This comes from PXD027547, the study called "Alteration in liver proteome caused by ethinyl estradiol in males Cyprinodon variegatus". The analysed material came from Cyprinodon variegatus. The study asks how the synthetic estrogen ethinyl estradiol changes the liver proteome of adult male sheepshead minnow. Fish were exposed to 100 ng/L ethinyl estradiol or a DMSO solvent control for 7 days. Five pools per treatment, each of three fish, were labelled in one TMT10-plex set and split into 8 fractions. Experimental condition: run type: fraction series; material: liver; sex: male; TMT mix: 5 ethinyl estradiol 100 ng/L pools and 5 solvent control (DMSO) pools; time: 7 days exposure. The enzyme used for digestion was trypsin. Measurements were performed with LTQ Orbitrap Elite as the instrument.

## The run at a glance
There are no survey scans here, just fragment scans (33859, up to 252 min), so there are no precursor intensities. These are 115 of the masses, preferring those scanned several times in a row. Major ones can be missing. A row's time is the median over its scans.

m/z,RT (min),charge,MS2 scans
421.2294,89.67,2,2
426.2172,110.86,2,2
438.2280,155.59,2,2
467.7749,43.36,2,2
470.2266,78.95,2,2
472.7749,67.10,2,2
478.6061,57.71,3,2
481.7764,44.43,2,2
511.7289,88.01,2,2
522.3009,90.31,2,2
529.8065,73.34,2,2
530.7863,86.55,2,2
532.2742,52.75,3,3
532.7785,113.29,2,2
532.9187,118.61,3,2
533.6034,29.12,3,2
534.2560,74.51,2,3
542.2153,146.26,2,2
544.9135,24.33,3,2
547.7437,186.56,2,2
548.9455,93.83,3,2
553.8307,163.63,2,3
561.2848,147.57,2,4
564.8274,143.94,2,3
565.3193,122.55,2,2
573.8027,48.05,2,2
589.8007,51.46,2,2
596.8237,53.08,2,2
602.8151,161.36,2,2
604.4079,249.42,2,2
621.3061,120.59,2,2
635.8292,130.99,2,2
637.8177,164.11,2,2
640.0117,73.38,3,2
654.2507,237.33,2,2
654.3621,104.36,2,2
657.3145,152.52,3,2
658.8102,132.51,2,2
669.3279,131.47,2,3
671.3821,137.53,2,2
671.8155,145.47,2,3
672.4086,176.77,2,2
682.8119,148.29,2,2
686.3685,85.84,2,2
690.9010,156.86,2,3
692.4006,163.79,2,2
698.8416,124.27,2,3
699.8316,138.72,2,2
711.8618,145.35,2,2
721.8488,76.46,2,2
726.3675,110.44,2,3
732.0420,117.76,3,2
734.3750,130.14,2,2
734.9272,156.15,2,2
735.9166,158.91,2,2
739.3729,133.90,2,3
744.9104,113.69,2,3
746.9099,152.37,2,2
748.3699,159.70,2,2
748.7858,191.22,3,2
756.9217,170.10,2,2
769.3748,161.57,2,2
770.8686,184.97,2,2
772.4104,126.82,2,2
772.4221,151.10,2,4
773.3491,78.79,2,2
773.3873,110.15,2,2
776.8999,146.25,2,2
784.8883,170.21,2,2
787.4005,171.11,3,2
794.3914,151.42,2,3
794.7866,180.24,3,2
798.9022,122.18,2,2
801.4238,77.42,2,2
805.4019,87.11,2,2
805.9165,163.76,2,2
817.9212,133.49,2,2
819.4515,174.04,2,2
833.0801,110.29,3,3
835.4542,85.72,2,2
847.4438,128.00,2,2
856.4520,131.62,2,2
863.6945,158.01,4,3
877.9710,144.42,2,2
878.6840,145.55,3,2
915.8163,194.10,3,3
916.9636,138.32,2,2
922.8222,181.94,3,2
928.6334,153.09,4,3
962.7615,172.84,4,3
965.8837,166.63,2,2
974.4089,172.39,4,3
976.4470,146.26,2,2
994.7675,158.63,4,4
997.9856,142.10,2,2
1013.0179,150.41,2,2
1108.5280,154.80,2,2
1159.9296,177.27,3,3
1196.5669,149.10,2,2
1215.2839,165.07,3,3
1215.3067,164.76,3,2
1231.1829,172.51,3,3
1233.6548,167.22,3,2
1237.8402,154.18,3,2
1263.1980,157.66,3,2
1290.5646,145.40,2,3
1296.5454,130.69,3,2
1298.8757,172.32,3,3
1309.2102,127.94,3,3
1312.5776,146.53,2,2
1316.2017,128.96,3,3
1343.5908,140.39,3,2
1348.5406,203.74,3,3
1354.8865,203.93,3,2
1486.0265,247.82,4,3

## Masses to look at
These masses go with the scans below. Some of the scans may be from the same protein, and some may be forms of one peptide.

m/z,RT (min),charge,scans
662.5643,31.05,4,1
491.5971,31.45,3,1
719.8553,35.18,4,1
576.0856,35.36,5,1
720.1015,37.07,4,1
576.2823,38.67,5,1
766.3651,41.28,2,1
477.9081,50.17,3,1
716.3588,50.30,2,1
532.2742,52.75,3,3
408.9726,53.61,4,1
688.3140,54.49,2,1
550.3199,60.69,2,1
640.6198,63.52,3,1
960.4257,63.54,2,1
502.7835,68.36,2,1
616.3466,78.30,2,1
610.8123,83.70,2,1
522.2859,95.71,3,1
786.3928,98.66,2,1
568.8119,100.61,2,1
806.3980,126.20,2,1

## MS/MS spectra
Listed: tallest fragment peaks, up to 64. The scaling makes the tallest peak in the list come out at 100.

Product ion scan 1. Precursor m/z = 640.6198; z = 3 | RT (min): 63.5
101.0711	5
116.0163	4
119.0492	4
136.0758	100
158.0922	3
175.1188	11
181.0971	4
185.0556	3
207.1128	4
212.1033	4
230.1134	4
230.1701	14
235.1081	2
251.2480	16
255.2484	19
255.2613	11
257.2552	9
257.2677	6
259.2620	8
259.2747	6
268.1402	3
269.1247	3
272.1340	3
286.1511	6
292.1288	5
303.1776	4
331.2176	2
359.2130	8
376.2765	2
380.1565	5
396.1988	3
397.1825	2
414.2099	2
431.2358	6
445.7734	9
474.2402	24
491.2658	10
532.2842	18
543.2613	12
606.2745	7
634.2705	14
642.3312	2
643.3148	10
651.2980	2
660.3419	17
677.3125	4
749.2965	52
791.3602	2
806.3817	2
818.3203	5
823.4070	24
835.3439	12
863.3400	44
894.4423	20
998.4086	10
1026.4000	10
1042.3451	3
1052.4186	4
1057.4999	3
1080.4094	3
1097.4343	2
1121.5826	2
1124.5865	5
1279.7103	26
Best hit: [TMT6plex]-EDC[Carbamidomethyl]DNYAYQTQQR (99%)
Labelled peaks: y1 = 175.1188, y2 = 303.1776, y3 = 431.2358, y4 = 532.2842, y5 = 660.3419, y6 = 823.4070, y7 = 894.4423, y8 = 1057.4999, b1 = 359.2130, b2 = 474.2402, b3 = 634.2705, b4 = 749.2965, b5 = 863.3400, b6 = 1026.4000, b7 = 1097.4343, y1-NH3 = 158.0922, y2-NH3 = 286.1511, y3-NH3 = 414.2099, y5-H2O = 642.3312, y5-NH3 = 643.3148, y6-NH3 = 806.3817, b7-NH3 = 1080.4094, a1 = 331.2176, a3 = 606.2745, a5 = 835.3439, a6 = 998.4086, int. YA-CO = 207.1128, int. QT-H2O = 212.1033, int. QT = 230.1134, int. YA = 235.1081, int. YQ = 292.1288, Imm-Q = 101.0711, Imm-Y = 136.0758, intact tag = 230.1701

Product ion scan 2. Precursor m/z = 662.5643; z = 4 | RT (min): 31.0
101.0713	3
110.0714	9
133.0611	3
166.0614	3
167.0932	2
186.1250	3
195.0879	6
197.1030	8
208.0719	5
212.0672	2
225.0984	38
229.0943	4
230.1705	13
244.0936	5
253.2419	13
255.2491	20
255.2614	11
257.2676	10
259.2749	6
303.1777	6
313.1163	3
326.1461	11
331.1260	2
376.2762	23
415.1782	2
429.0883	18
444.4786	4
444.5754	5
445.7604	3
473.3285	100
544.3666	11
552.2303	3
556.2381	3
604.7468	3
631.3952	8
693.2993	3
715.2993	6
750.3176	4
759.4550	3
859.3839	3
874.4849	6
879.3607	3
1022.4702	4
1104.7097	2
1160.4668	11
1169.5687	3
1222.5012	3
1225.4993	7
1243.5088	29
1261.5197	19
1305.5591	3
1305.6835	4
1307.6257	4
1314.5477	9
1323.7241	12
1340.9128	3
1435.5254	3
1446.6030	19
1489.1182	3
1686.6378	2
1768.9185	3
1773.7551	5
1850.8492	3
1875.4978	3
Best hit: SHTTEHGHTDGTANNNVDQSAPK[TMT6plex] (99%)
Labelled peaks: y1 = 376.2762, y2 = 473.3285, y3 = 544.3666, y4 = 631.3952, y5 = 759.4550, y6 = 874.4849, b2 = 225.0984, b3 = 326.1461, b5 = 556.2381, b6 = 693.2993, b7 = 750.3176, b10^2 = 552.2303, b11 = 1160.4668, b12 = 1261.5197, b14 = 1446.6030, b17 = 1773.7551, b12-H2O = 1243.5088, b13-H2O = 1314.5477, a2 = 197.1030, int. HG-CO = 167.0932, int. HG = 195.0879, int. NN = 229.0943, int. DQ = 244.0936, int. DQS-H2O = 313.1163, int. DQS = 331.1260, Imm-Q = 101.0713, Imm-H = 110.0714, intact tag = 230.1705

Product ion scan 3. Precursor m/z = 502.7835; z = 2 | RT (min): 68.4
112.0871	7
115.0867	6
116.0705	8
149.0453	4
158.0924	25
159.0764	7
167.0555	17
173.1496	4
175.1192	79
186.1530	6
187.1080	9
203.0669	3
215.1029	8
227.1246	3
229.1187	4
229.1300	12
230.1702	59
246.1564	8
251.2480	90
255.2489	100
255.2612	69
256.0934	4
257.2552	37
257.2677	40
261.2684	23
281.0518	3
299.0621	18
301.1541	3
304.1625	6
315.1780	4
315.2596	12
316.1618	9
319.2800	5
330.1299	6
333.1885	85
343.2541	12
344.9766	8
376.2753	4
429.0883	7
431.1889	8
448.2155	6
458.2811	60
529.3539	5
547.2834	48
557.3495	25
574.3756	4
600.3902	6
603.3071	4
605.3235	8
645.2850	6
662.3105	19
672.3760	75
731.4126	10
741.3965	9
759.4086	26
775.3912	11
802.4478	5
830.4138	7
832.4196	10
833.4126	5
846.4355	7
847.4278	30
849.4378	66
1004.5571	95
Best hit: [TMT6plex]-LDVDSAR (99%)
Labelled peaks: y1 = 175.1192, y2 = 246.1564, y3 = 333.1885, y4 = 448.2155, y5 = 547.2834, y6 = 662.3105, b1 = 343.2541, b2 = 458.2811, b3 = 557.3495, b4 = 672.3760, b5 = 759.4086, y1-NH3 = 158.0924, y2-NH3 = 229.1300, y3-H2O = 315.1780, y3-NH3 = 316.1618, y4-NH3 = 431.1889, y6-NH3 = 645.2850, b5-H2O = 741.3965, a1 = 315.2596, a3 = 529.3539, a5 = 731.4126, p = 1004.5571, int. DVD = 330.1299, Imm-R-NH3 = 112.0871, intact tag = 230.1702

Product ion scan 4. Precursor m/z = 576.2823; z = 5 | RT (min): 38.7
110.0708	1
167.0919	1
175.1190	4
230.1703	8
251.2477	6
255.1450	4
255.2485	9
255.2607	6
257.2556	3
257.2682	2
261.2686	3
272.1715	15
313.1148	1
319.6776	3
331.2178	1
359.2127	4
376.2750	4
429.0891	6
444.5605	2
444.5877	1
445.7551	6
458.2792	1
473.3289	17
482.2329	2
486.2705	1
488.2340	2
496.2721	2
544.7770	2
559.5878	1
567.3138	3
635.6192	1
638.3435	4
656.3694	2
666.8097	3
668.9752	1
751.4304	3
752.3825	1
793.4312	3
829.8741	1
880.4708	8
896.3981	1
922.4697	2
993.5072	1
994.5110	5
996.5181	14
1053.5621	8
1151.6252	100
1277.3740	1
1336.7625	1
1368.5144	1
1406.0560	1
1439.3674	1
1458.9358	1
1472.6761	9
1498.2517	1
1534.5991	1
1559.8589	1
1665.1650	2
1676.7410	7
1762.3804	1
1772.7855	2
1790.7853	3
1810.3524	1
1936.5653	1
Relative to scan 2, this peptide measures about 230.15 Da heavier. Shared peaks include scan 2's y1 and y2. Shifted by that mass: scan 2's b14 to 1676.7410.
Best hit: [TMT6plex]-SHTTEHGHTDGTAN[Deamidated]NNVDQSAPK[TMT6plex] (55%) or [TMT6plex]-SHTTEHGHTDGTANN[Deamidated]NVDQSAPK[TMT6plex] (20%) or [TMT6plex]-SHTTEHGHTDGTANNN[Deamidated]VDQSAPK[TMT6plex] (5%)
Labelled peaks, taking the likeliest candidate: y1 = 376.2750, y2 = 473.3289, b4 = 656.3694, b6 = 922.4697, b10^2 = 666.8097, b14 = 1676.7410, b14^3 = 559.5878, b15 = 1790.7853, b16^3 = 635.6192, b4-H2O = 638.3435, b4-H2O^2 = 319.6776, b12-H2O = 1472.6761, b14-H2O^2 = 829.8741, b15-H2O = 1772.7855, Imm-H = 110.0708, intact tag = 230.1703

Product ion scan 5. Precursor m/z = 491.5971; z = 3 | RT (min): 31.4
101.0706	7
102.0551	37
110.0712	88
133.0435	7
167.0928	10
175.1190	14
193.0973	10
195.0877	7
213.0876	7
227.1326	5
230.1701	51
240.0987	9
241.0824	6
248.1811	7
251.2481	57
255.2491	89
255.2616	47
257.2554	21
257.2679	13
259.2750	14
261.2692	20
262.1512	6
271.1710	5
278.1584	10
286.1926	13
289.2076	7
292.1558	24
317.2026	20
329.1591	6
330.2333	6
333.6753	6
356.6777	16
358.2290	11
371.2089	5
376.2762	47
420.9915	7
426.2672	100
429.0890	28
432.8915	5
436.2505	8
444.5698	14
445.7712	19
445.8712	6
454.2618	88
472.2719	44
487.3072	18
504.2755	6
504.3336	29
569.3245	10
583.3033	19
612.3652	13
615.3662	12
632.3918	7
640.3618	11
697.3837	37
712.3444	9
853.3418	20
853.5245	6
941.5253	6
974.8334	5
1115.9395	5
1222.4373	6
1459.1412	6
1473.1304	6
Best hit: [TMT6plex]-SHEEEQQK[TMT6plex] (99%)
Labelled peaks: y1 = 376.2762, y2 = 504.3336, y3 = 632.3918, b1 = 317.2026, b2 = 454.2618, b3 = 583.3033, b3^2 = 292.1558, b4 = 712.3444, b4^2 = 356.6777, y2-NH3 = 487.3072, y3-NH3 = 615.3662, b2-H2O = 436.2505, a1 = 289.2076, a2 = 426.2672, Imm-Q = 101.0706, Imm-E = 102.0551, Imm-H = 110.0712, intact tag = 230.1701

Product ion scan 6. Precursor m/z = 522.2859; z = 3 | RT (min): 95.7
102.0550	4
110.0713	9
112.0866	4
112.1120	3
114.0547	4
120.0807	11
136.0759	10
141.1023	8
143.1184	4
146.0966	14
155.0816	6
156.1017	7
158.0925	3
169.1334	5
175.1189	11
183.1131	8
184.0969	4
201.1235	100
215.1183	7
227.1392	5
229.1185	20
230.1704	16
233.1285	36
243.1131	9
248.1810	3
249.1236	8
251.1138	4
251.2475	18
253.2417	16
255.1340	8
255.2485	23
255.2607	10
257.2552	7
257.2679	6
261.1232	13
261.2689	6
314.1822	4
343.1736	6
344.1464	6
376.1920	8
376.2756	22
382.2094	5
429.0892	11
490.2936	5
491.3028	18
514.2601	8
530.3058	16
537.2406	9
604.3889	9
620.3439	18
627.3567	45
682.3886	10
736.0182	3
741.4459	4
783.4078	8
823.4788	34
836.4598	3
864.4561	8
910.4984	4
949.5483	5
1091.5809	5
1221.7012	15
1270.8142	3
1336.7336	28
Best hit: DLDIERPVPGINAR (99%)
Labelled peaks: y1 = 175.1189, y5 = 530.3058, y6 = 627.3567, y6^2 = 314.1822, y8 = 823.4788, y9^2 = 490.2936, y11 = 1221.7012, y12 = 1336.7336, b2 = 229.1185, b3 = 344.1464, y1-NH3 = 158.0925, y3-NH3 = 343.1736, a2 = 201.1235, int. PGIN = 382.2094, int. DIER = 514.2601, Imm-E = 102.0550, Imm-R-NH3 = 112.0866

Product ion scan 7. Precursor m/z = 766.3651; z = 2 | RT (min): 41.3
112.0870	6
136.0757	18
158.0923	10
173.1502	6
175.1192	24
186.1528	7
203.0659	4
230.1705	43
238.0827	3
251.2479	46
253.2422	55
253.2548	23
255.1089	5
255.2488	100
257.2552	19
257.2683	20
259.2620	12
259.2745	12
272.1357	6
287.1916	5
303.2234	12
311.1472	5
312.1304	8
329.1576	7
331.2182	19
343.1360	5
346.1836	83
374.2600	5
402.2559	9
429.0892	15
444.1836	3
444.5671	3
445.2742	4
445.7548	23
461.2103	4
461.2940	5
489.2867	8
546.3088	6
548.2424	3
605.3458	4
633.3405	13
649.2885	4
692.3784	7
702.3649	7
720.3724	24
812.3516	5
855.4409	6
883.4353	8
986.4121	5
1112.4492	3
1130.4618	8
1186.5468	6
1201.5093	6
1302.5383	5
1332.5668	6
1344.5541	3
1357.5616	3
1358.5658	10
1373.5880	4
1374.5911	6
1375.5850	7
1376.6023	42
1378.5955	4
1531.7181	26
Best hit: [TMT6plex]-TASGSSYTSDGNR (99%)
Labelled peaks: y1 = 175.1192, y3 = 346.1836, y4 = 461.2103, y5 = 548.2424, y6 = 649.2885, y7 = 812.3516, y9 = 986.4121, y11 = 1130.4618, y12 = 1201.5093, b1 = 331.2182, b2 = 402.2559, b3 = 489.2867, b4 = 546.3088, b5 = 633.3405, b6 = 720.3724, b7 = 883.4353, b10 = 1186.5468, y1-NH3 = 158.0923, y2-NH3 = 272.1357, y3-NH3 = 329.1576, y4-NH3 = 444.1836, b6-H2O = 702.3649, a1 = 303.2234, a2 = 374.2600, a3 = 461.2940, a5 = 605.3458, a6 = 692.3784, a7 = 855.4409, p = 1531.7181, Imm-R-NH3 = 112.0870, Imm-Y = 136.0757, intact tag = 230.1705

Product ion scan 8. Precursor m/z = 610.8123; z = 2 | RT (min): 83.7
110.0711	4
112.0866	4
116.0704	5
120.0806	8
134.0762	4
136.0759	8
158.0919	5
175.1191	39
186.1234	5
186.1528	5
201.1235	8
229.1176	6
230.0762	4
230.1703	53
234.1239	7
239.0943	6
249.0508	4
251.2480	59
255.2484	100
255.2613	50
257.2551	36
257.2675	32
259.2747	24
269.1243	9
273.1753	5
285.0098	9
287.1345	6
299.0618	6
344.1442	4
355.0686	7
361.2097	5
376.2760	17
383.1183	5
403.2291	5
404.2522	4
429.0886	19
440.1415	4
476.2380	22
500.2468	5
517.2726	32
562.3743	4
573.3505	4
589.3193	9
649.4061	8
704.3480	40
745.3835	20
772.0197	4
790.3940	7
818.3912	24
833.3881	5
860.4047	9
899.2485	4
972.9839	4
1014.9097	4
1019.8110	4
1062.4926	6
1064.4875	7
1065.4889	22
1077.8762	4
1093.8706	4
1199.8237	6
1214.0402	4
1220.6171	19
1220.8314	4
Best hit: [TMT6plex]-MDIDNVER (99%)
Labelled peaks: y1 = 175.1191, y3 = 403.2291, y4 = 517.2726, y6 = 745.3835, y7 = 860.4047, b1 = 361.2097, b2 = 476.2380, b3 = 589.3193, b4 = 704.3480, b5 = 818.3912, y1-NH3 = 158.0919, y2-NH3 = 287.1345, y4-NH3 = 500.2468, a5 = 790.3940, p = 1220.6171, int. DID = 344.1442, Imm-R-NH3 = 112.0866, intact tag = 230.1703

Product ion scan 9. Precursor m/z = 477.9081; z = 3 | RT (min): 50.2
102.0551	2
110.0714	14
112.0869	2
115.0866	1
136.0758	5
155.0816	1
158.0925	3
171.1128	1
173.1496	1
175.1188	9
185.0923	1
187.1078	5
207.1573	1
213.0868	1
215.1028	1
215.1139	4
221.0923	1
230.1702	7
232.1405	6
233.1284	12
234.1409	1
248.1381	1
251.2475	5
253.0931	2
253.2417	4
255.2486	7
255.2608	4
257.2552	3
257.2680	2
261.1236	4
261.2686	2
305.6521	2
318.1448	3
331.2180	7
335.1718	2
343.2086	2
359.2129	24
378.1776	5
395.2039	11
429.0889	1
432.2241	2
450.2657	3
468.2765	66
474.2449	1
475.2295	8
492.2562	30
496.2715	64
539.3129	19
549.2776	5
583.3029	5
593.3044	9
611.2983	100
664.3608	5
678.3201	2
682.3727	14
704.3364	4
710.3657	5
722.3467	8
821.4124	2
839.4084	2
Best hit: [TMT6plex]-EHDVETPYGR (99%)
Labelled peaks: y1 = 175.1188, y2 = 232.1405, y3 = 395.2039, y4 = 492.2562, y5 = 593.3044, y6 = 722.3467, y7 = 821.4124, b1 = 359.2129, b2 = 496.2715, b3 = 611.2983, b4 = 710.3657, b5 = 839.4084, y1-NH3 = 158.0925, y2-NH3 = 215.1139, y3-NH3 = 378.1776, y4-H2O = 474.2449, y4-NH3 = 475.2295, y6-H2O = 704.3364, a1 = 331.2180, a2 = 468.2765, a3 = 583.3029, a4 = 682.3727, int. DV-CO = 187.1078, int. DV = 215.1028, int. YG = 221.0923, int. PY-CO = 233.1284, int. HD = 253.0931, int. PY = 261.1236, int. PYG = 318.1448, Imm-E = 102.0551, Imm-H = 110.0714, Imm-R-NH3 = 112.0869, Imm-Y = 136.0758, intact tag = 230.1702

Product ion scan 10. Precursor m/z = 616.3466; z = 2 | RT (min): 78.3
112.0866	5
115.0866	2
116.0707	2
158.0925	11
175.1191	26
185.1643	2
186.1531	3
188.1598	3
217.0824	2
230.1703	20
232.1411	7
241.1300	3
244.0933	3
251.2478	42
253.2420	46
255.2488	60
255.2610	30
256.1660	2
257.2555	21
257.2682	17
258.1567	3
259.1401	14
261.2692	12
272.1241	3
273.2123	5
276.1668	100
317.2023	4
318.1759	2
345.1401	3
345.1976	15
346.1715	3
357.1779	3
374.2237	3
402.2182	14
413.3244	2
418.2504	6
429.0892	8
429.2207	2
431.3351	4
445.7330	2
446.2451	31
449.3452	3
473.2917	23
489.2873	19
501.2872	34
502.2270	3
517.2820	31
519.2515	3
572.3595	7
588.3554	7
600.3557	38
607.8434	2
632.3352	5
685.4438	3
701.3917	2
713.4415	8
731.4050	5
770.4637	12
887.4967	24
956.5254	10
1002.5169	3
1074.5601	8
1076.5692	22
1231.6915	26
Best hit: [TMT6plex]-DGVVLGADTR (99%)
Labelled peaks: y1 = 175.1191, y2 = 276.1668, y5 = 519.2515, y6 = 632.3352, y7 = 731.4050, y9 = 887.4967, b1 = 345.1976, b2 = 402.2182, b3 = 501.2872, b4 = 600.3557, b5 = 713.4415, b6 = 770.4637, b8 = 956.5254, y1-NH3 = 158.0925, y2-H2O = 258.1567, y2-NH3 = 259.1401, y5-NH3 = 502.2270, a1 = 317.2023, a2 = 374.2237, a3 = 473.2917, a4 = 572.3595, a5 = 685.4438, p = 1231.6915, int. DT = 217.0824, int. GAD = 244.0933, int. GVV = 256.1660, int. GADT = 345.1401, int. LGAD = 357.1779, Imm-R-NH3 = 112.0866, intact tag = 230.1703

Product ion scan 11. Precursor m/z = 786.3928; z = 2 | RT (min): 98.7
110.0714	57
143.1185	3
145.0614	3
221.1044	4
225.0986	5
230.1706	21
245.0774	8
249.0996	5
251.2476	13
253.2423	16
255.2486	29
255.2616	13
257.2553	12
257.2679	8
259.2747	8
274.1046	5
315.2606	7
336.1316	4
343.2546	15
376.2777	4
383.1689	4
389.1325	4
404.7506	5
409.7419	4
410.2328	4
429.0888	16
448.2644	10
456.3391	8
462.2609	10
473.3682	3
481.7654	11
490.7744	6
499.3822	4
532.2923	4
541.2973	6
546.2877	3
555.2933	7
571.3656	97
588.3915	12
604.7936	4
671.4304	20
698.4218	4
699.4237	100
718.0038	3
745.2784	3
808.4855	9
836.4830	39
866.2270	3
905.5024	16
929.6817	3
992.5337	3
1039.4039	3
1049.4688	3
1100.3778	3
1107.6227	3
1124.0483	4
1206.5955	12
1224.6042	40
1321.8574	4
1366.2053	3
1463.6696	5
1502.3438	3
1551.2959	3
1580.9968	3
Best hit: [TMT6plex]-LLDQHSGEDELS (95%)
Labelled peaks: b1 = 343.2546, b2 = 456.3391, b3 = 571.3656, b4 = 699.4237, b5 = 836.4830, b6^2 = 462.2609, b7^2 = 490.7744, b8^2 = 555.2933, b9 = 1224.6042, b6-H2O = 905.5024, b7-H2O^2 = 481.7654, b8-H2O^2 = 546.2877, b9-H2O = 1206.5955, a1 = 315.2606, a4 = 671.4304, a5 = 808.4855, int. SG = 145.0614, int. HS = 225.0986, int. ED = 245.0774, int. SGE = 274.1046, int. SGED = 389.1325, Imm-H = 110.0714, intact tag = 230.1706

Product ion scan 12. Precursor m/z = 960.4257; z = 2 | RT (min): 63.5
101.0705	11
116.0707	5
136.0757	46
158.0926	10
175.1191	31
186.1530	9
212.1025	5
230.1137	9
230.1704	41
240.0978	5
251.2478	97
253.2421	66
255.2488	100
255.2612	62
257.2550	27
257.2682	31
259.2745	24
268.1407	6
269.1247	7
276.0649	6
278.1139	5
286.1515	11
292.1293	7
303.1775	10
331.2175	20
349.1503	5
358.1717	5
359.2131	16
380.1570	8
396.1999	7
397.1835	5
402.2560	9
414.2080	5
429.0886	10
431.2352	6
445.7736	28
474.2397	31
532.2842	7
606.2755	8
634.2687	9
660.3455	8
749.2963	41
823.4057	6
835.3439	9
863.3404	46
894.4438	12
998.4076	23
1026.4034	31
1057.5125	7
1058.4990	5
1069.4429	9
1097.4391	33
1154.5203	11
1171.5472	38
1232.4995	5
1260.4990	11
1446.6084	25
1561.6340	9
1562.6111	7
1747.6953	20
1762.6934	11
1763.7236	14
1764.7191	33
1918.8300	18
Same neutral mass as scan 1, at another charge and at about the same time. Recurring here: that scan's y1, y2, y3, y4, y5, y6, y7 and y8.
Best hit: [TMT6plex]-EDC[Carbamidomethyl]DNYAYQTQQR (99%)
Labelled peaks: y1 = 175.1191, y2 = 303.1775, y3 = 431.2352, y4 = 532.2842, y5 = 660.3455, y6 = 823.4057, y7 = 894.4438, y8 = 1057.5125, y9 = 1171.5472, y11 = 1446.6084, y12 = 1561.6340, b1 = 359.2131, b2 = 474.2397, b3 = 634.2687, b4 = 749.2963, b5 = 863.3404, b6 = 1026.4034, b7 = 1097.4391, b8 = 1260.4990, y1-NH3 = 158.0926, y2-NH3 = 286.1515, y3-NH3 = 414.2080, y9-NH3 = 1154.5203, a1 = 331.2175, a3 = 606.2755, a5 = 835.3439, a6 = 998.4076, a7 = 1069.4429, int. NYA = 349.1503, int. QTQ = 358.1717, Imm-Q = 101.0705, Imm-Y = 136.0757, intact tag = 230.1704

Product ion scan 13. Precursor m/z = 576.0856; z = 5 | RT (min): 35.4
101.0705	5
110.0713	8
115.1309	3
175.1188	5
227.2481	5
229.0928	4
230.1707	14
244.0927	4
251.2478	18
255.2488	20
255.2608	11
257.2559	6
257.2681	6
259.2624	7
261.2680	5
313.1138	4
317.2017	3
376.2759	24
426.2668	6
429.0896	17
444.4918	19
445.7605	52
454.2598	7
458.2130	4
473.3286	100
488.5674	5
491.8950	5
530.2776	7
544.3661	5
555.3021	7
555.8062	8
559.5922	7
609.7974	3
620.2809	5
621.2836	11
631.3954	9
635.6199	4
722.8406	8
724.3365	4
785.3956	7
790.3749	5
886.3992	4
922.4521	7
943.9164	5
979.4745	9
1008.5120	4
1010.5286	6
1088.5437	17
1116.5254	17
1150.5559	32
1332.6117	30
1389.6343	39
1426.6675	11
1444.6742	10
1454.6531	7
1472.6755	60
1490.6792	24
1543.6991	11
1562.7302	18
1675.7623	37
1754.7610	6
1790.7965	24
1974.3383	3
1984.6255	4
Against scan 2, the neutral mass is about 229.16 Da heavier. Recurring here: scan 2's y1, y2, y3 and y4. Moved by the same mass: scan 2's b2 to 454.2598, b3 to 555.3021, b5 to 785.3956, b6 to 922.4521, b7 to 979.4745.
Best hit: [TMT6plex]-SHTTEHGHTDGTANNNVDQSAPK[TMT6plex] (99%)
Labelled peaks: y1 = 376.2759, y2 = 473.3286, y3 = 544.3661, y4 = 631.3954, b1 = 317.2017, b2 = 454.2598, b3 = 555.3021, b5 = 785.3956, b6 = 922.4521, b7 = 979.4745, b8 = 1116.5254, b10 = 1332.6117, b11 = 1389.6343, b12 = 1490.6792, b14 = 1675.7623, b12-H2O = 1472.6755, b13-H2O = 1543.6991, b15-H2O^2 = 886.3992, b16-NH3^2 = 943.9164, a2 = 426.2668, a8 = 1088.5437, int. NN = 229.0928, int. DQ = 244.0927, Imm-Q = 101.0705, Imm-H = 110.0713, intact tag = 230.1707

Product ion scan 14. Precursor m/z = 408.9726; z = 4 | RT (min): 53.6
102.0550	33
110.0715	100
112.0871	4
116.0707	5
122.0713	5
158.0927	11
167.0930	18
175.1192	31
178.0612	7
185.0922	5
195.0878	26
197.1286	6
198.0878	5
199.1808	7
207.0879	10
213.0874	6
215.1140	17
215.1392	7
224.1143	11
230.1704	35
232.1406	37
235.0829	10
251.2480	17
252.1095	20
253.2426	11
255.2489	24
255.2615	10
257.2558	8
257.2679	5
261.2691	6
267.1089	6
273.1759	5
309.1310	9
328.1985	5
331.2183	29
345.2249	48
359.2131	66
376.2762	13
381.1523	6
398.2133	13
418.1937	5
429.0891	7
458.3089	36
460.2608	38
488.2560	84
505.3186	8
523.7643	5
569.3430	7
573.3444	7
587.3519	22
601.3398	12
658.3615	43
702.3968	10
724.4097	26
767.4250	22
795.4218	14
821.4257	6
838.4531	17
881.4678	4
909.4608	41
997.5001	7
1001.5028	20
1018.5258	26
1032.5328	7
Best hit: [TMT6plex]-EEIGHNHELIGR (99%)
Labelled peaks: y1 = 175.1192, y2 = 232.1406, y3 = 345.2249, y4 = 458.3089, y5 = 587.3519, y6 = 724.4097, y7 = 838.4531, y9 = 1032.5328, b1 = 359.2131, b2 = 488.2560, b3 = 601.3398, b4 = 658.3615, b5 = 795.4218, b5^2 = 398.2133, b6 = 909.4608, b7^2 = 523.7643, y1-NH3 = 158.0927, y2-NH3 = 215.1140, y3-NH3 = 328.1985, y5-H2O = 569.3430, y7-NH3 = 821.4257, a1 = 331.2183, a2 = 460.2608, a3 = 573.3444, a5 = 767.4250, a6 = 881.4678, int. GH-CO = 167.0930, int. GH = 195.0878, int. HN-CO = 224.1143, int. HN = 252.1095, int. HE = 267.1089, int. GHN = 309.1310, int. NHE = 381.1523, Imm-E = 102.0550, Imm-H = 110.0715, Imm-R-NH3 = 112.0871, intact tag = 230.1704

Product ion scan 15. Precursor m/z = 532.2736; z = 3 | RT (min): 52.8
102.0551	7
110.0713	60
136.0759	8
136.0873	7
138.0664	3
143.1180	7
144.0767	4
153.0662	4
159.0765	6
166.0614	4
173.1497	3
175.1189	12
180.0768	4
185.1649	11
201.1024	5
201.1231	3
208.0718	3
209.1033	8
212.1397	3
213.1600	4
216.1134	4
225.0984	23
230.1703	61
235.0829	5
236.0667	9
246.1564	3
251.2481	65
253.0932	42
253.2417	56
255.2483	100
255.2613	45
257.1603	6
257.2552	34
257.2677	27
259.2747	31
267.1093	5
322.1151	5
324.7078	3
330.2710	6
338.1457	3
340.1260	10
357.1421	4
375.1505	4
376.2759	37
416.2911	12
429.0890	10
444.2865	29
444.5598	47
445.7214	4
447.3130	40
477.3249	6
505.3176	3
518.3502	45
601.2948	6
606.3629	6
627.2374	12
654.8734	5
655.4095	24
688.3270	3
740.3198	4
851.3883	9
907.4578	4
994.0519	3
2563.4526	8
Best hit: DHSATDLAEHAAK[TMT6plex] (99%)
Labelled peaks: y1 = 376.2759, y2 = 447.3130, y3 = 518.3502, y4 = 655.4095, b2 = 253.0932, b3 = 340.1260, b6 = 627.2374, b7 = 740.3198, b2-H2O = 235.0829, b3-H2O = 322.1151, a2 = 225.0984, int. AEH = 338.1457, int. SATD = 375.1505, Imm-E = 102.0551, Imm-H = 110.0713, intact tag = 230.1703

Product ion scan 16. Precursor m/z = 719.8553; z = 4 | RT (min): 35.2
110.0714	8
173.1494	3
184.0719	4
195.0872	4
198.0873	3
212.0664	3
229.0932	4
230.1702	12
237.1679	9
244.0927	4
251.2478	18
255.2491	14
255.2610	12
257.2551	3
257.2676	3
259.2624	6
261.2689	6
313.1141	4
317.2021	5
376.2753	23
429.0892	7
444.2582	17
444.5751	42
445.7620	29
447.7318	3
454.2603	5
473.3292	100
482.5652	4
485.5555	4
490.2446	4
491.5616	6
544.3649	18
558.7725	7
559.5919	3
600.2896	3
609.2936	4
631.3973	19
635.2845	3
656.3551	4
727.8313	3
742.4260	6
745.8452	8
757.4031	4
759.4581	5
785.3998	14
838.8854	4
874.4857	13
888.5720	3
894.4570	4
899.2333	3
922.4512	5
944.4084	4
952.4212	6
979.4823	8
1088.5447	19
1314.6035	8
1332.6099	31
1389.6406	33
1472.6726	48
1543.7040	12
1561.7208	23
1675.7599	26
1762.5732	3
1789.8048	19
The same neutral mass as scan 13, in a different charge state and at about the same time. Recurring here: that scan's b7, b10, b11, b14, y1, y2, y3 and y4.
Best hit: [TMT6plex]-SHTTEHGHTDGTANNNVDQSAPK[TMT6plex] (99%)
Labelled peaks: y1 = 376.2753, y2 = 473.3292, y2^2 = 237.1679, y3 = 544.3649, y4 = 631.3973, y5 = 759.4581, y6 = 874.4857, b1 = 317.2021, b2 = 454.2603, b4 = 656.3551, b5 = 785.3998, b6 = 922.4512, b7 = 979.4823, b7^2 = 490.2446, b8^2 = 558.7725, b9^2 = 609.2936, b10 = 1332.6099, b11 = 1389.6406, b12^2 = 745.8452, b13 = 1561.7208, b14 = 1675.7599, b15 = 1789.8048, b16^2 = 952.4212, b16^3 = 635.2845, y5-NH3 = 742.4260, b9-H2O^2 = 600.2896, b10-H2O = 1314.6035, b12-H2O = 1472.6726, b13-H2O = 1543.7040, a5 = 757.4031, a6 = 894.4570, int. HG = 195.0872, int. NN = 229.0932, int. DQ = 244.0927, Imm-H = 110.0714, intact tag = 230.1702

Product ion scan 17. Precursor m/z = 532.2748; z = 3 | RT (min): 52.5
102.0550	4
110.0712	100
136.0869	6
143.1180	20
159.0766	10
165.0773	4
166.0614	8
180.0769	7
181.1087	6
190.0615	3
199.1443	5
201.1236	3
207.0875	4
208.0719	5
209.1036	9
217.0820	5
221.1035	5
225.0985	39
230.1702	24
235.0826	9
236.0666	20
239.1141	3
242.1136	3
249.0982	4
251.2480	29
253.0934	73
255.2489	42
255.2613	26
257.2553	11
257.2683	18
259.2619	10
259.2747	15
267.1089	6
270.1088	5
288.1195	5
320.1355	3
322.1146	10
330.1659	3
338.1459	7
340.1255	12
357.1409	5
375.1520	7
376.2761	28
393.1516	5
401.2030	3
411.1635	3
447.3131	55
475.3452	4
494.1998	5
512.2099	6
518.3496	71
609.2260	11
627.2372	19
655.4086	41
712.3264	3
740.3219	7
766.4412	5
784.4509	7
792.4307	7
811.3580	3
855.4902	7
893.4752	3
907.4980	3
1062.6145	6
Same precursor as scan 15 and at about the same time. The peaks in common include that scan's b2, b3, b6, b7, y1, y2, y3 and y4.
Best hit: DHSATDLAEHAAK[TMT6plex] (99%)
Labelled peaks: y1 = 376.2761, y2 = 447.3131, y3 = 518.3496, y4 = 655.4086, y5 = 784.4509, y6 = 855.4902, b2 = 253.0934, b3 = 340.1255, b4 = 411.1635, b5 = 512.2099, b6 = 627.2372, b7 = 740.3219, b8 = 811.3580, y5-H2O = 766.4412, b2-H2O = 235.0826, b3-H2O = 322.1146, b4-H2O = 393.1516, b5-H2O = 494.1998, b6-H2O = 609.2260, a2 = 225.0985, a7 = 712.3264, int. SA = 159.0766, int. HA-CO = 181.1087, int. HA = 209.1036, int. TD = 217.0820, int. EH-CO = 239.1141, int. EH-H2O = 249.0982, int. EH = 267.1089, int. ATD-H2O = 270.1088, int. ATD = 288.1195, int. AEH-H2O = 320.1355, int. TDL = 330.1659, int. AEH = 338.1459, int. SATD = 375.1520, int. ATDL = 401.2030, Imm-E = 102.0550, Imm-H = 110.0712, intact tag = 230.1702

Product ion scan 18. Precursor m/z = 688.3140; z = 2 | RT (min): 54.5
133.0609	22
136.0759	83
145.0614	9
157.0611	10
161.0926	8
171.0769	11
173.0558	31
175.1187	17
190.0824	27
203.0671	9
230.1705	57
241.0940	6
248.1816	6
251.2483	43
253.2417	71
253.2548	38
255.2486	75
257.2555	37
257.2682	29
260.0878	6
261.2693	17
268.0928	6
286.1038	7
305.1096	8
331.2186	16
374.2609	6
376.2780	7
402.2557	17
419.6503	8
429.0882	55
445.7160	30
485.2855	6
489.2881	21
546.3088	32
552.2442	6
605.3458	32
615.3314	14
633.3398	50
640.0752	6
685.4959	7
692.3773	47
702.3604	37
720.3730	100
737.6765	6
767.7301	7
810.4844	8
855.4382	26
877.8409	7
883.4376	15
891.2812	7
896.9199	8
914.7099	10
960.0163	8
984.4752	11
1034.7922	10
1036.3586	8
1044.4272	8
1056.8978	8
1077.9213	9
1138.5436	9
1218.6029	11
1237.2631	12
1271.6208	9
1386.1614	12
Compared with scan 7, this peptide measures about 156.10 Da lighter. The peaks in common include that scan's b1, b2, b3, b4, b5, b6 and b7. Moved by the same mass: that scan's y3 to 190.0824 (y2 here), y4 to 305.1096 (y3 here).
Best hit: [TMT6plex]-TASGSSYTSDGN (99%)
Labelled peaks: y1 = 133.0609, y2 = 190.0824, y3 = 305.1096, b1 = 331.2186, b2 = 402.2557, b3 = 489.2881, b4 = 546.3088, b5 = 633.3398, b6 = 720.3730, b7 = 883.4376, b8 = 984.4752, y2-NH3 = 173.0558, b5-H2O = 615.3314, b6-H2O = 702.3604, a2 = 374.2609, a5 = 605.3458, a6 = 692.3773, a7 = 855.4382, int. SDG = 260.0878, Imm-Y = 136.0759, intact tag = 230.1705

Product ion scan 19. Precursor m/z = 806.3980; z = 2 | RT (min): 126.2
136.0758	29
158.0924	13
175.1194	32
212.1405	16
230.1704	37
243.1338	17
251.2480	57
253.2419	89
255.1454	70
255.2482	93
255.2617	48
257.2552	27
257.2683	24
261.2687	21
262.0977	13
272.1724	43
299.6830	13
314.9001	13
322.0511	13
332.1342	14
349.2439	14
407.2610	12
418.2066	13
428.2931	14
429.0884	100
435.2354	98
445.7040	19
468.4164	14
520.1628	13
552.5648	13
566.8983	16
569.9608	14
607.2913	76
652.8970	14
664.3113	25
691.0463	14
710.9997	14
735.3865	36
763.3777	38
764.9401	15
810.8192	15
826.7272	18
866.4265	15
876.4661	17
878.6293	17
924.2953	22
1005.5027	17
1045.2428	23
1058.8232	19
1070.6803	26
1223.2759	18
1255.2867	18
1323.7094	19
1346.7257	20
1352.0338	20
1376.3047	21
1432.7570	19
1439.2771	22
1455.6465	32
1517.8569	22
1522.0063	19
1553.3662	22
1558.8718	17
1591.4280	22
Best hit: [TMT6plex]-FDDGVLEGDYPR (99%)
Labelled peaks: y1 = 175.1194, y2 = 272.1724, y3 = 435.2354, b3 = 607.2913, b4 = 664.3113, b5 = 763.3777, b6 = 876.4661, b7 = 1005.5027, y1-NH3 = 158.0924, y2-NH3 = 255.1454, y3-NH3 = 418.2066, a1 = 349.2439, a5 = 735.3865, Imm-Y = 136.0758, intact tag = 230.1704

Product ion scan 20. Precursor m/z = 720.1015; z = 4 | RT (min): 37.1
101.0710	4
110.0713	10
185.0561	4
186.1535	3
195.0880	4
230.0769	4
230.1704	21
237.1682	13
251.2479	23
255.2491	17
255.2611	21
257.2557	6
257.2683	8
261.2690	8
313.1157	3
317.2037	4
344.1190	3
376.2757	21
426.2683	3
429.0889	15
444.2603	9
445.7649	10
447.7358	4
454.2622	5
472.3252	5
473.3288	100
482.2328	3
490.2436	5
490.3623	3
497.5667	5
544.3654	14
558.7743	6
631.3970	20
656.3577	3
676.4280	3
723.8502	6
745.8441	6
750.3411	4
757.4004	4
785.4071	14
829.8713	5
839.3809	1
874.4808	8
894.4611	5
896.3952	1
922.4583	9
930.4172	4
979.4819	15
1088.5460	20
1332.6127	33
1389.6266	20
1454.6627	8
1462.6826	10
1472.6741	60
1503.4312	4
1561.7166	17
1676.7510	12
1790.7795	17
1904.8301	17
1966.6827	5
Against scan 16, the neutral mass is about 0.98 Da heavier. Recurring here: scan 16's b12^2, b13, y1, y2, y2^2, y3, y4 and y6. Shifted by that mass: that scan's b14 to 1676.7510, b15 to 1790.7795.
Best hit: [TMT6plex]-SHTTEHGHTDGTAN[Deamidated]NNVDQSAPK[TMT6plex] (50%) or [TMT6plex]-SHTTEHGHTDGTANNN[Deamidated]VDQSAPK[TMT6plex] (25%) or [TMT6plex]-SHTTEHGHTDGTANN[Deamidated]NVDQSAPK[TMT6plex] (20%)
Labelled peaks, taking the likeliest candidate: y1 = 376.2757, y2 = 473.3288, y2^2 = 237.1682, y3 = 544.3654, y4 = 631.3970, y6 = 874.4808, b1 = 317.2037, b2 = 454.2622, b4 = 656.3577, b5 = 785.4071, b6 = 922.4583, b7 = 979.4819, b7^2 = 490.2436, b8^2 = 558.7743, b10 = 1332.6127, b11 = 1389.6266, b12^2 = 745.8441, b12^3 = 497.5667, b13 = 1561.7166, b14 = 1676.7510, b15 = 1790.7795, b16 = 1904.8301, b12-H2O = 1472.6741, b14-H2O^2 = 829.8713, a2 = 426.2683, a5 = 757.4004, a6 = 894.4611, int. HG = 195.0880, int. N[Deamidated]N = 230.0769, int. N[Deamidated]NN = 344.1190, Imm-Q = 101.0710, Imm-H = 110.0713, intact tag = 230.1704

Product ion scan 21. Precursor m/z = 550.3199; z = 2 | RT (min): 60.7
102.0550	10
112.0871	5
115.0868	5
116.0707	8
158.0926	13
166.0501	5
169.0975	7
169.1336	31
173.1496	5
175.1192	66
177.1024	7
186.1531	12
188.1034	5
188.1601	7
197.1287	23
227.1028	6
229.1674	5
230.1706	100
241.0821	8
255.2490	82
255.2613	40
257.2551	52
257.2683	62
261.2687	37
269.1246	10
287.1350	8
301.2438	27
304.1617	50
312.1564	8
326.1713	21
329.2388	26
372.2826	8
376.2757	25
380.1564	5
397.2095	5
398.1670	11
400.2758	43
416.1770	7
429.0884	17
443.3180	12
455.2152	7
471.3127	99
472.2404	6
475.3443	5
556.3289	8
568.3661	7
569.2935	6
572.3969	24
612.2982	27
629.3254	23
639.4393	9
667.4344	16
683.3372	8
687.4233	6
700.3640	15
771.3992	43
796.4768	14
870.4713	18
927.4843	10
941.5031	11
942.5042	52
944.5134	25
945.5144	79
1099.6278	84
Best hit: [TMT6plex]-VAAPVEER (99%)
Labelled peaks: y1 = 175.1192, y2 = 304.1617, y5 = 629.3254, y6 = 700.3640, y7 = 771.3992, b1 = 329.2388, b2 = 400.2758, b3 = 471.3127, b4 = 568.3661, b5 = 667.4344, b6 = 796.4768, y1-NH3 = 158.0926, y2-NH3 = 287.1350, y3-NH3 = 416.1770, y5-NH3 = 612.2982, y6-NH3 = 683.3372, a1 = 301.2438, a2 = 372.2826, a3 = 443.3180, a5 = 639.4393, p = 1099.6278, int. PVE = 326.1713, int. APVE = 397.2095, int. PVEE = 455.2152, Imm-E = 102.0550, Imm-R-NH3 = 112.0871, intact tag = 230.1706

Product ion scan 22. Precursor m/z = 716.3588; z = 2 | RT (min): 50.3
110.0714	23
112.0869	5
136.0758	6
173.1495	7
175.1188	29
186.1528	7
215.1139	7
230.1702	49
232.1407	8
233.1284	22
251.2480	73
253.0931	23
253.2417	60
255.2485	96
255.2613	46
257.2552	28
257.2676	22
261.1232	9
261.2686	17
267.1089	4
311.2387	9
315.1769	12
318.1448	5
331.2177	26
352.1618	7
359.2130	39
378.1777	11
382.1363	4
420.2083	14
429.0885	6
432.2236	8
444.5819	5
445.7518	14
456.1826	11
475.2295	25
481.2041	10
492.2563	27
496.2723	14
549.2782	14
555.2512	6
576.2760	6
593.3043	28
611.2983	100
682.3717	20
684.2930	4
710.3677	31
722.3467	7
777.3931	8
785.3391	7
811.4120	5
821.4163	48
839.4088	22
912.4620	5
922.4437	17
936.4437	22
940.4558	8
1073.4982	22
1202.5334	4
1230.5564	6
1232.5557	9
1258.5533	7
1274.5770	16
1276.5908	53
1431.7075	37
The same neutral mass as scan 9, at another charge and at about the same time. Recurring here: that scan's b4, b5, y1, y2, y4, y5, y6 and y7.
Best hit: [TMT6plex]-EHDVETPYGR (99%)
Labelled peaks: y1 = 175.1188, y2 = 232.1407, y4 = 492.2563, y5 = 593.3043, y6 = 722.3467, y7 = 821.4163, y8 = 936.4437, y9 = 1073.4982, b1 = 359.2130, b2 = 496.2723, b3 = 611.2983, b4 = 710.3677, b5 = 839.4088, b5^2 = 420.2083, b6 = 940.4558, y2-NH3 = 215.1139, y3-NH3 = 378.1777, y4-NH3 = 475.2295, y5-NH3 = 576.2760, b6-H2O = 922.4437, a1 = 331.2177, a4 = 682.3717, a5 = 811.4120, a6 = 912.4620, p = 1431.7075, int. PY-CO = 233.1284, int. HD = 253.0931, int. PY = 261.1232, int. PYG = 318.1448, int. HDV = 352.1618, int. HDVE = 481.2041, Imm-H = 110.0714, Imm-R-NH3 = 112.0869, Imm-Y = 136.0758, intact tag = 230.1702

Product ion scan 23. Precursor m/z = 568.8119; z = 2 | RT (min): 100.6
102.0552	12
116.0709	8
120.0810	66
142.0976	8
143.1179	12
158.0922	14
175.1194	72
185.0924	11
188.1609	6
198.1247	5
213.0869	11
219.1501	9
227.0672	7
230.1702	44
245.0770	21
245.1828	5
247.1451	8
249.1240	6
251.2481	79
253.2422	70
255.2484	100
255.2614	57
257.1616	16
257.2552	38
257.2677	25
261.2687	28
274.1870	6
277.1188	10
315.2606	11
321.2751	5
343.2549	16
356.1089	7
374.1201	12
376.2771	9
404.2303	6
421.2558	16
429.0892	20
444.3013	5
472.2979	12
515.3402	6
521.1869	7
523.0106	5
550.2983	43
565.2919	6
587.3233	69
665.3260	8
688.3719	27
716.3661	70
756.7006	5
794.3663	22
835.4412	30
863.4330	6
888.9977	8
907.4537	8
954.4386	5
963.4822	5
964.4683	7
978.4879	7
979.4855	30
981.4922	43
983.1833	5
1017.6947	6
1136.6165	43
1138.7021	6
Best hit: [TMT6plex]-LEDEFVR (95%)
Labelled peaks: y1 = 175.1194, y2 = 274.1870, y3 = 421.2558, y4 = 550.2983, y5 = 665.3260, y6 = 794.3663, b1 = 343.2549, b2 = 472.2979, b3 = 587.3233, b4 = 716.3661, b5 = 863.4330, y1-NH3 = 158.0922, y2-NH3 = 257.1616, y3-NH3 = 404.2303, a1 = 315.2606, a2 = 444.3013, a4 = 688.3719, a5 = 835.4412, p = 1136.6165, int. EDE-H2O = 356.1089, int. EDE = 374.1201, int. EDEF = 521.1869, Imm-E = 102.0552, Imm-F = 120.0810, intact tag = 230.1702

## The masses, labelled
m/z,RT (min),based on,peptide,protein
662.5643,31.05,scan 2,SHTTEHGHTDGTANNNVDQSAPK[TMT6plex],N-myc downstream regulated 1a (A0A3Q2E1Z3)
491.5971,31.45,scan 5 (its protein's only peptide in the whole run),[TMT6plex]-SHEEEQQK[TMT6plex],"Translation initiation factor IF-2, mitochondrial (A0A3Q2GDX1) (rests on one peptide)"
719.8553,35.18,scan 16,[TMT6plex]-SHTTEHGHTDGTANNNVDQSAPK[TMT6plex],N-myc downstream regulated 1a (A0A3Q2E1Z3)
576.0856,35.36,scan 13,[TMT6plex]-SHTTEHGHTDGTANNNVDQSAPK[TMT6plex],N-myc downstream regulated 1a (A0A3Q2E1Z3)
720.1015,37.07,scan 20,[TMT6plex]-SHTTEHGHTDGTAN[Deamidated]NNVDQSAPK[TMT6plex] (site uncertain),N-myc downstream regulated 1a (A0A3Q2E1Z3)
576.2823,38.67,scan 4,[TMT6plex]-SHTTEHGHTDGTAN[Deamidated]NNVDQSAPK[TMT6plex] (uncertain),"N-myc downstream regulated 1a (A0A3Q2E1Z3), if the peptide is right"
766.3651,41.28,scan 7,[TMT6plex]-TASGSSYTSDGNR,N-myc downstream regulated 1a (A0A3Q2E1Z3)
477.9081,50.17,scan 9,[TMT6plex]-EHDVETPYGR,N-myc downstream regulated 1a (A0A3Q2E1Z3)
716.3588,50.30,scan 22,[TMT6plex]-EHDVETPYGR,N-myc downstream regulated 1a (A0A3Q2E1Z3)
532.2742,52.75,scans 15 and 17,DHSATDLAEHAAK[TMT6plex],Acetyl-CoA acyltransferase 2 (A0A3Q2ECR0)
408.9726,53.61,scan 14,[TMT6plex]-EEIGHNHELIGR,N-myc downstream regulated 1a (A0A3Q2E1Z3)
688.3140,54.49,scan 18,[TMT6plex]-TASGSSYTSDGN,N-myc downstream regulated 1a (A0A3Q2E1Z3)
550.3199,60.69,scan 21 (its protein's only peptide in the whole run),[TMT6plex]-VAAPVEER,Cytochrome P450 family 27 subfamily A member 3 (A0A3Q2EI31) (rests on one peptide)
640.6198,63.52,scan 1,[TMT6plex]-EDC[Carbamidomethyl]DNYAYQTQQR,Acetyl-CoA acyltransferase 2 (A0A3Q2ECR0)
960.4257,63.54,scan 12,[TMT6plex]-EDC[Carbamidomethyl]DNYAYQTQQR,Acetyl-CoA acyltransferase 2 (A0A3Q2ECR0)
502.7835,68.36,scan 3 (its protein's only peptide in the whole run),[TMT6plex]-LDVDSAR,"Aldehyde dehydrogenase 9 family, member A1b (A0A3Q2CZ46) (rests on one peptide)"
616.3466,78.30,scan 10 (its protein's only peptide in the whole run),[TMT6plex]-DGVVLGADTR,Proteasome subunit beta (A0A3Q2G528) (rests on one peptide)
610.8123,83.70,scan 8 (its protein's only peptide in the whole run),[TMT6plex]-MDIDNVER,P-type phospholipid transporter (A0A3Q2EDV1) (rests on one peptide)
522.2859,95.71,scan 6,DLDIERPVPGINAR,N-myc downstream regulated 1a (A0A3Q2E1Z3)
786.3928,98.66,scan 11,[TMT6plex]-LLDQHSGEDELS,Adapter molecule crk (A0A3Q2CZZ9)
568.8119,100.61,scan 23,[TMT6plex]-LEDEFVR,Adapter molecule crk (A0A3Q2CZZ9)
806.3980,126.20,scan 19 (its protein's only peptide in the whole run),[TMT6plex]-FDDGVLEGDYPR,Vitronectin a (A0A3Q2DZN3) (rests on one peptide)

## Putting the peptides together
- Scans 1, 12, 15 and 17: 2 peptides of Acetyl-CoA acyltransferase 2 (A0A3Q2ECR0). These scans cover residues 26-38 and 177-189 of its 397 residues.
- Scans 2, 6, 7, 9, 13, 14, 16, 18, 20 and 22: 6 peptides of N-myc downstream regulated 1a (A0A3Q2E1Z3). These scans cover residues 31-40, 196-207, 233-246, 325-337 and 360-382 of its 388 residues. Scan 4 may belong here too.
- Scans 11 and 23: 2 peptides of Adapter molecule crk (A0A3Q2CZZ9). These scans cover residues 127-133 and 299-310 of its 310 residues.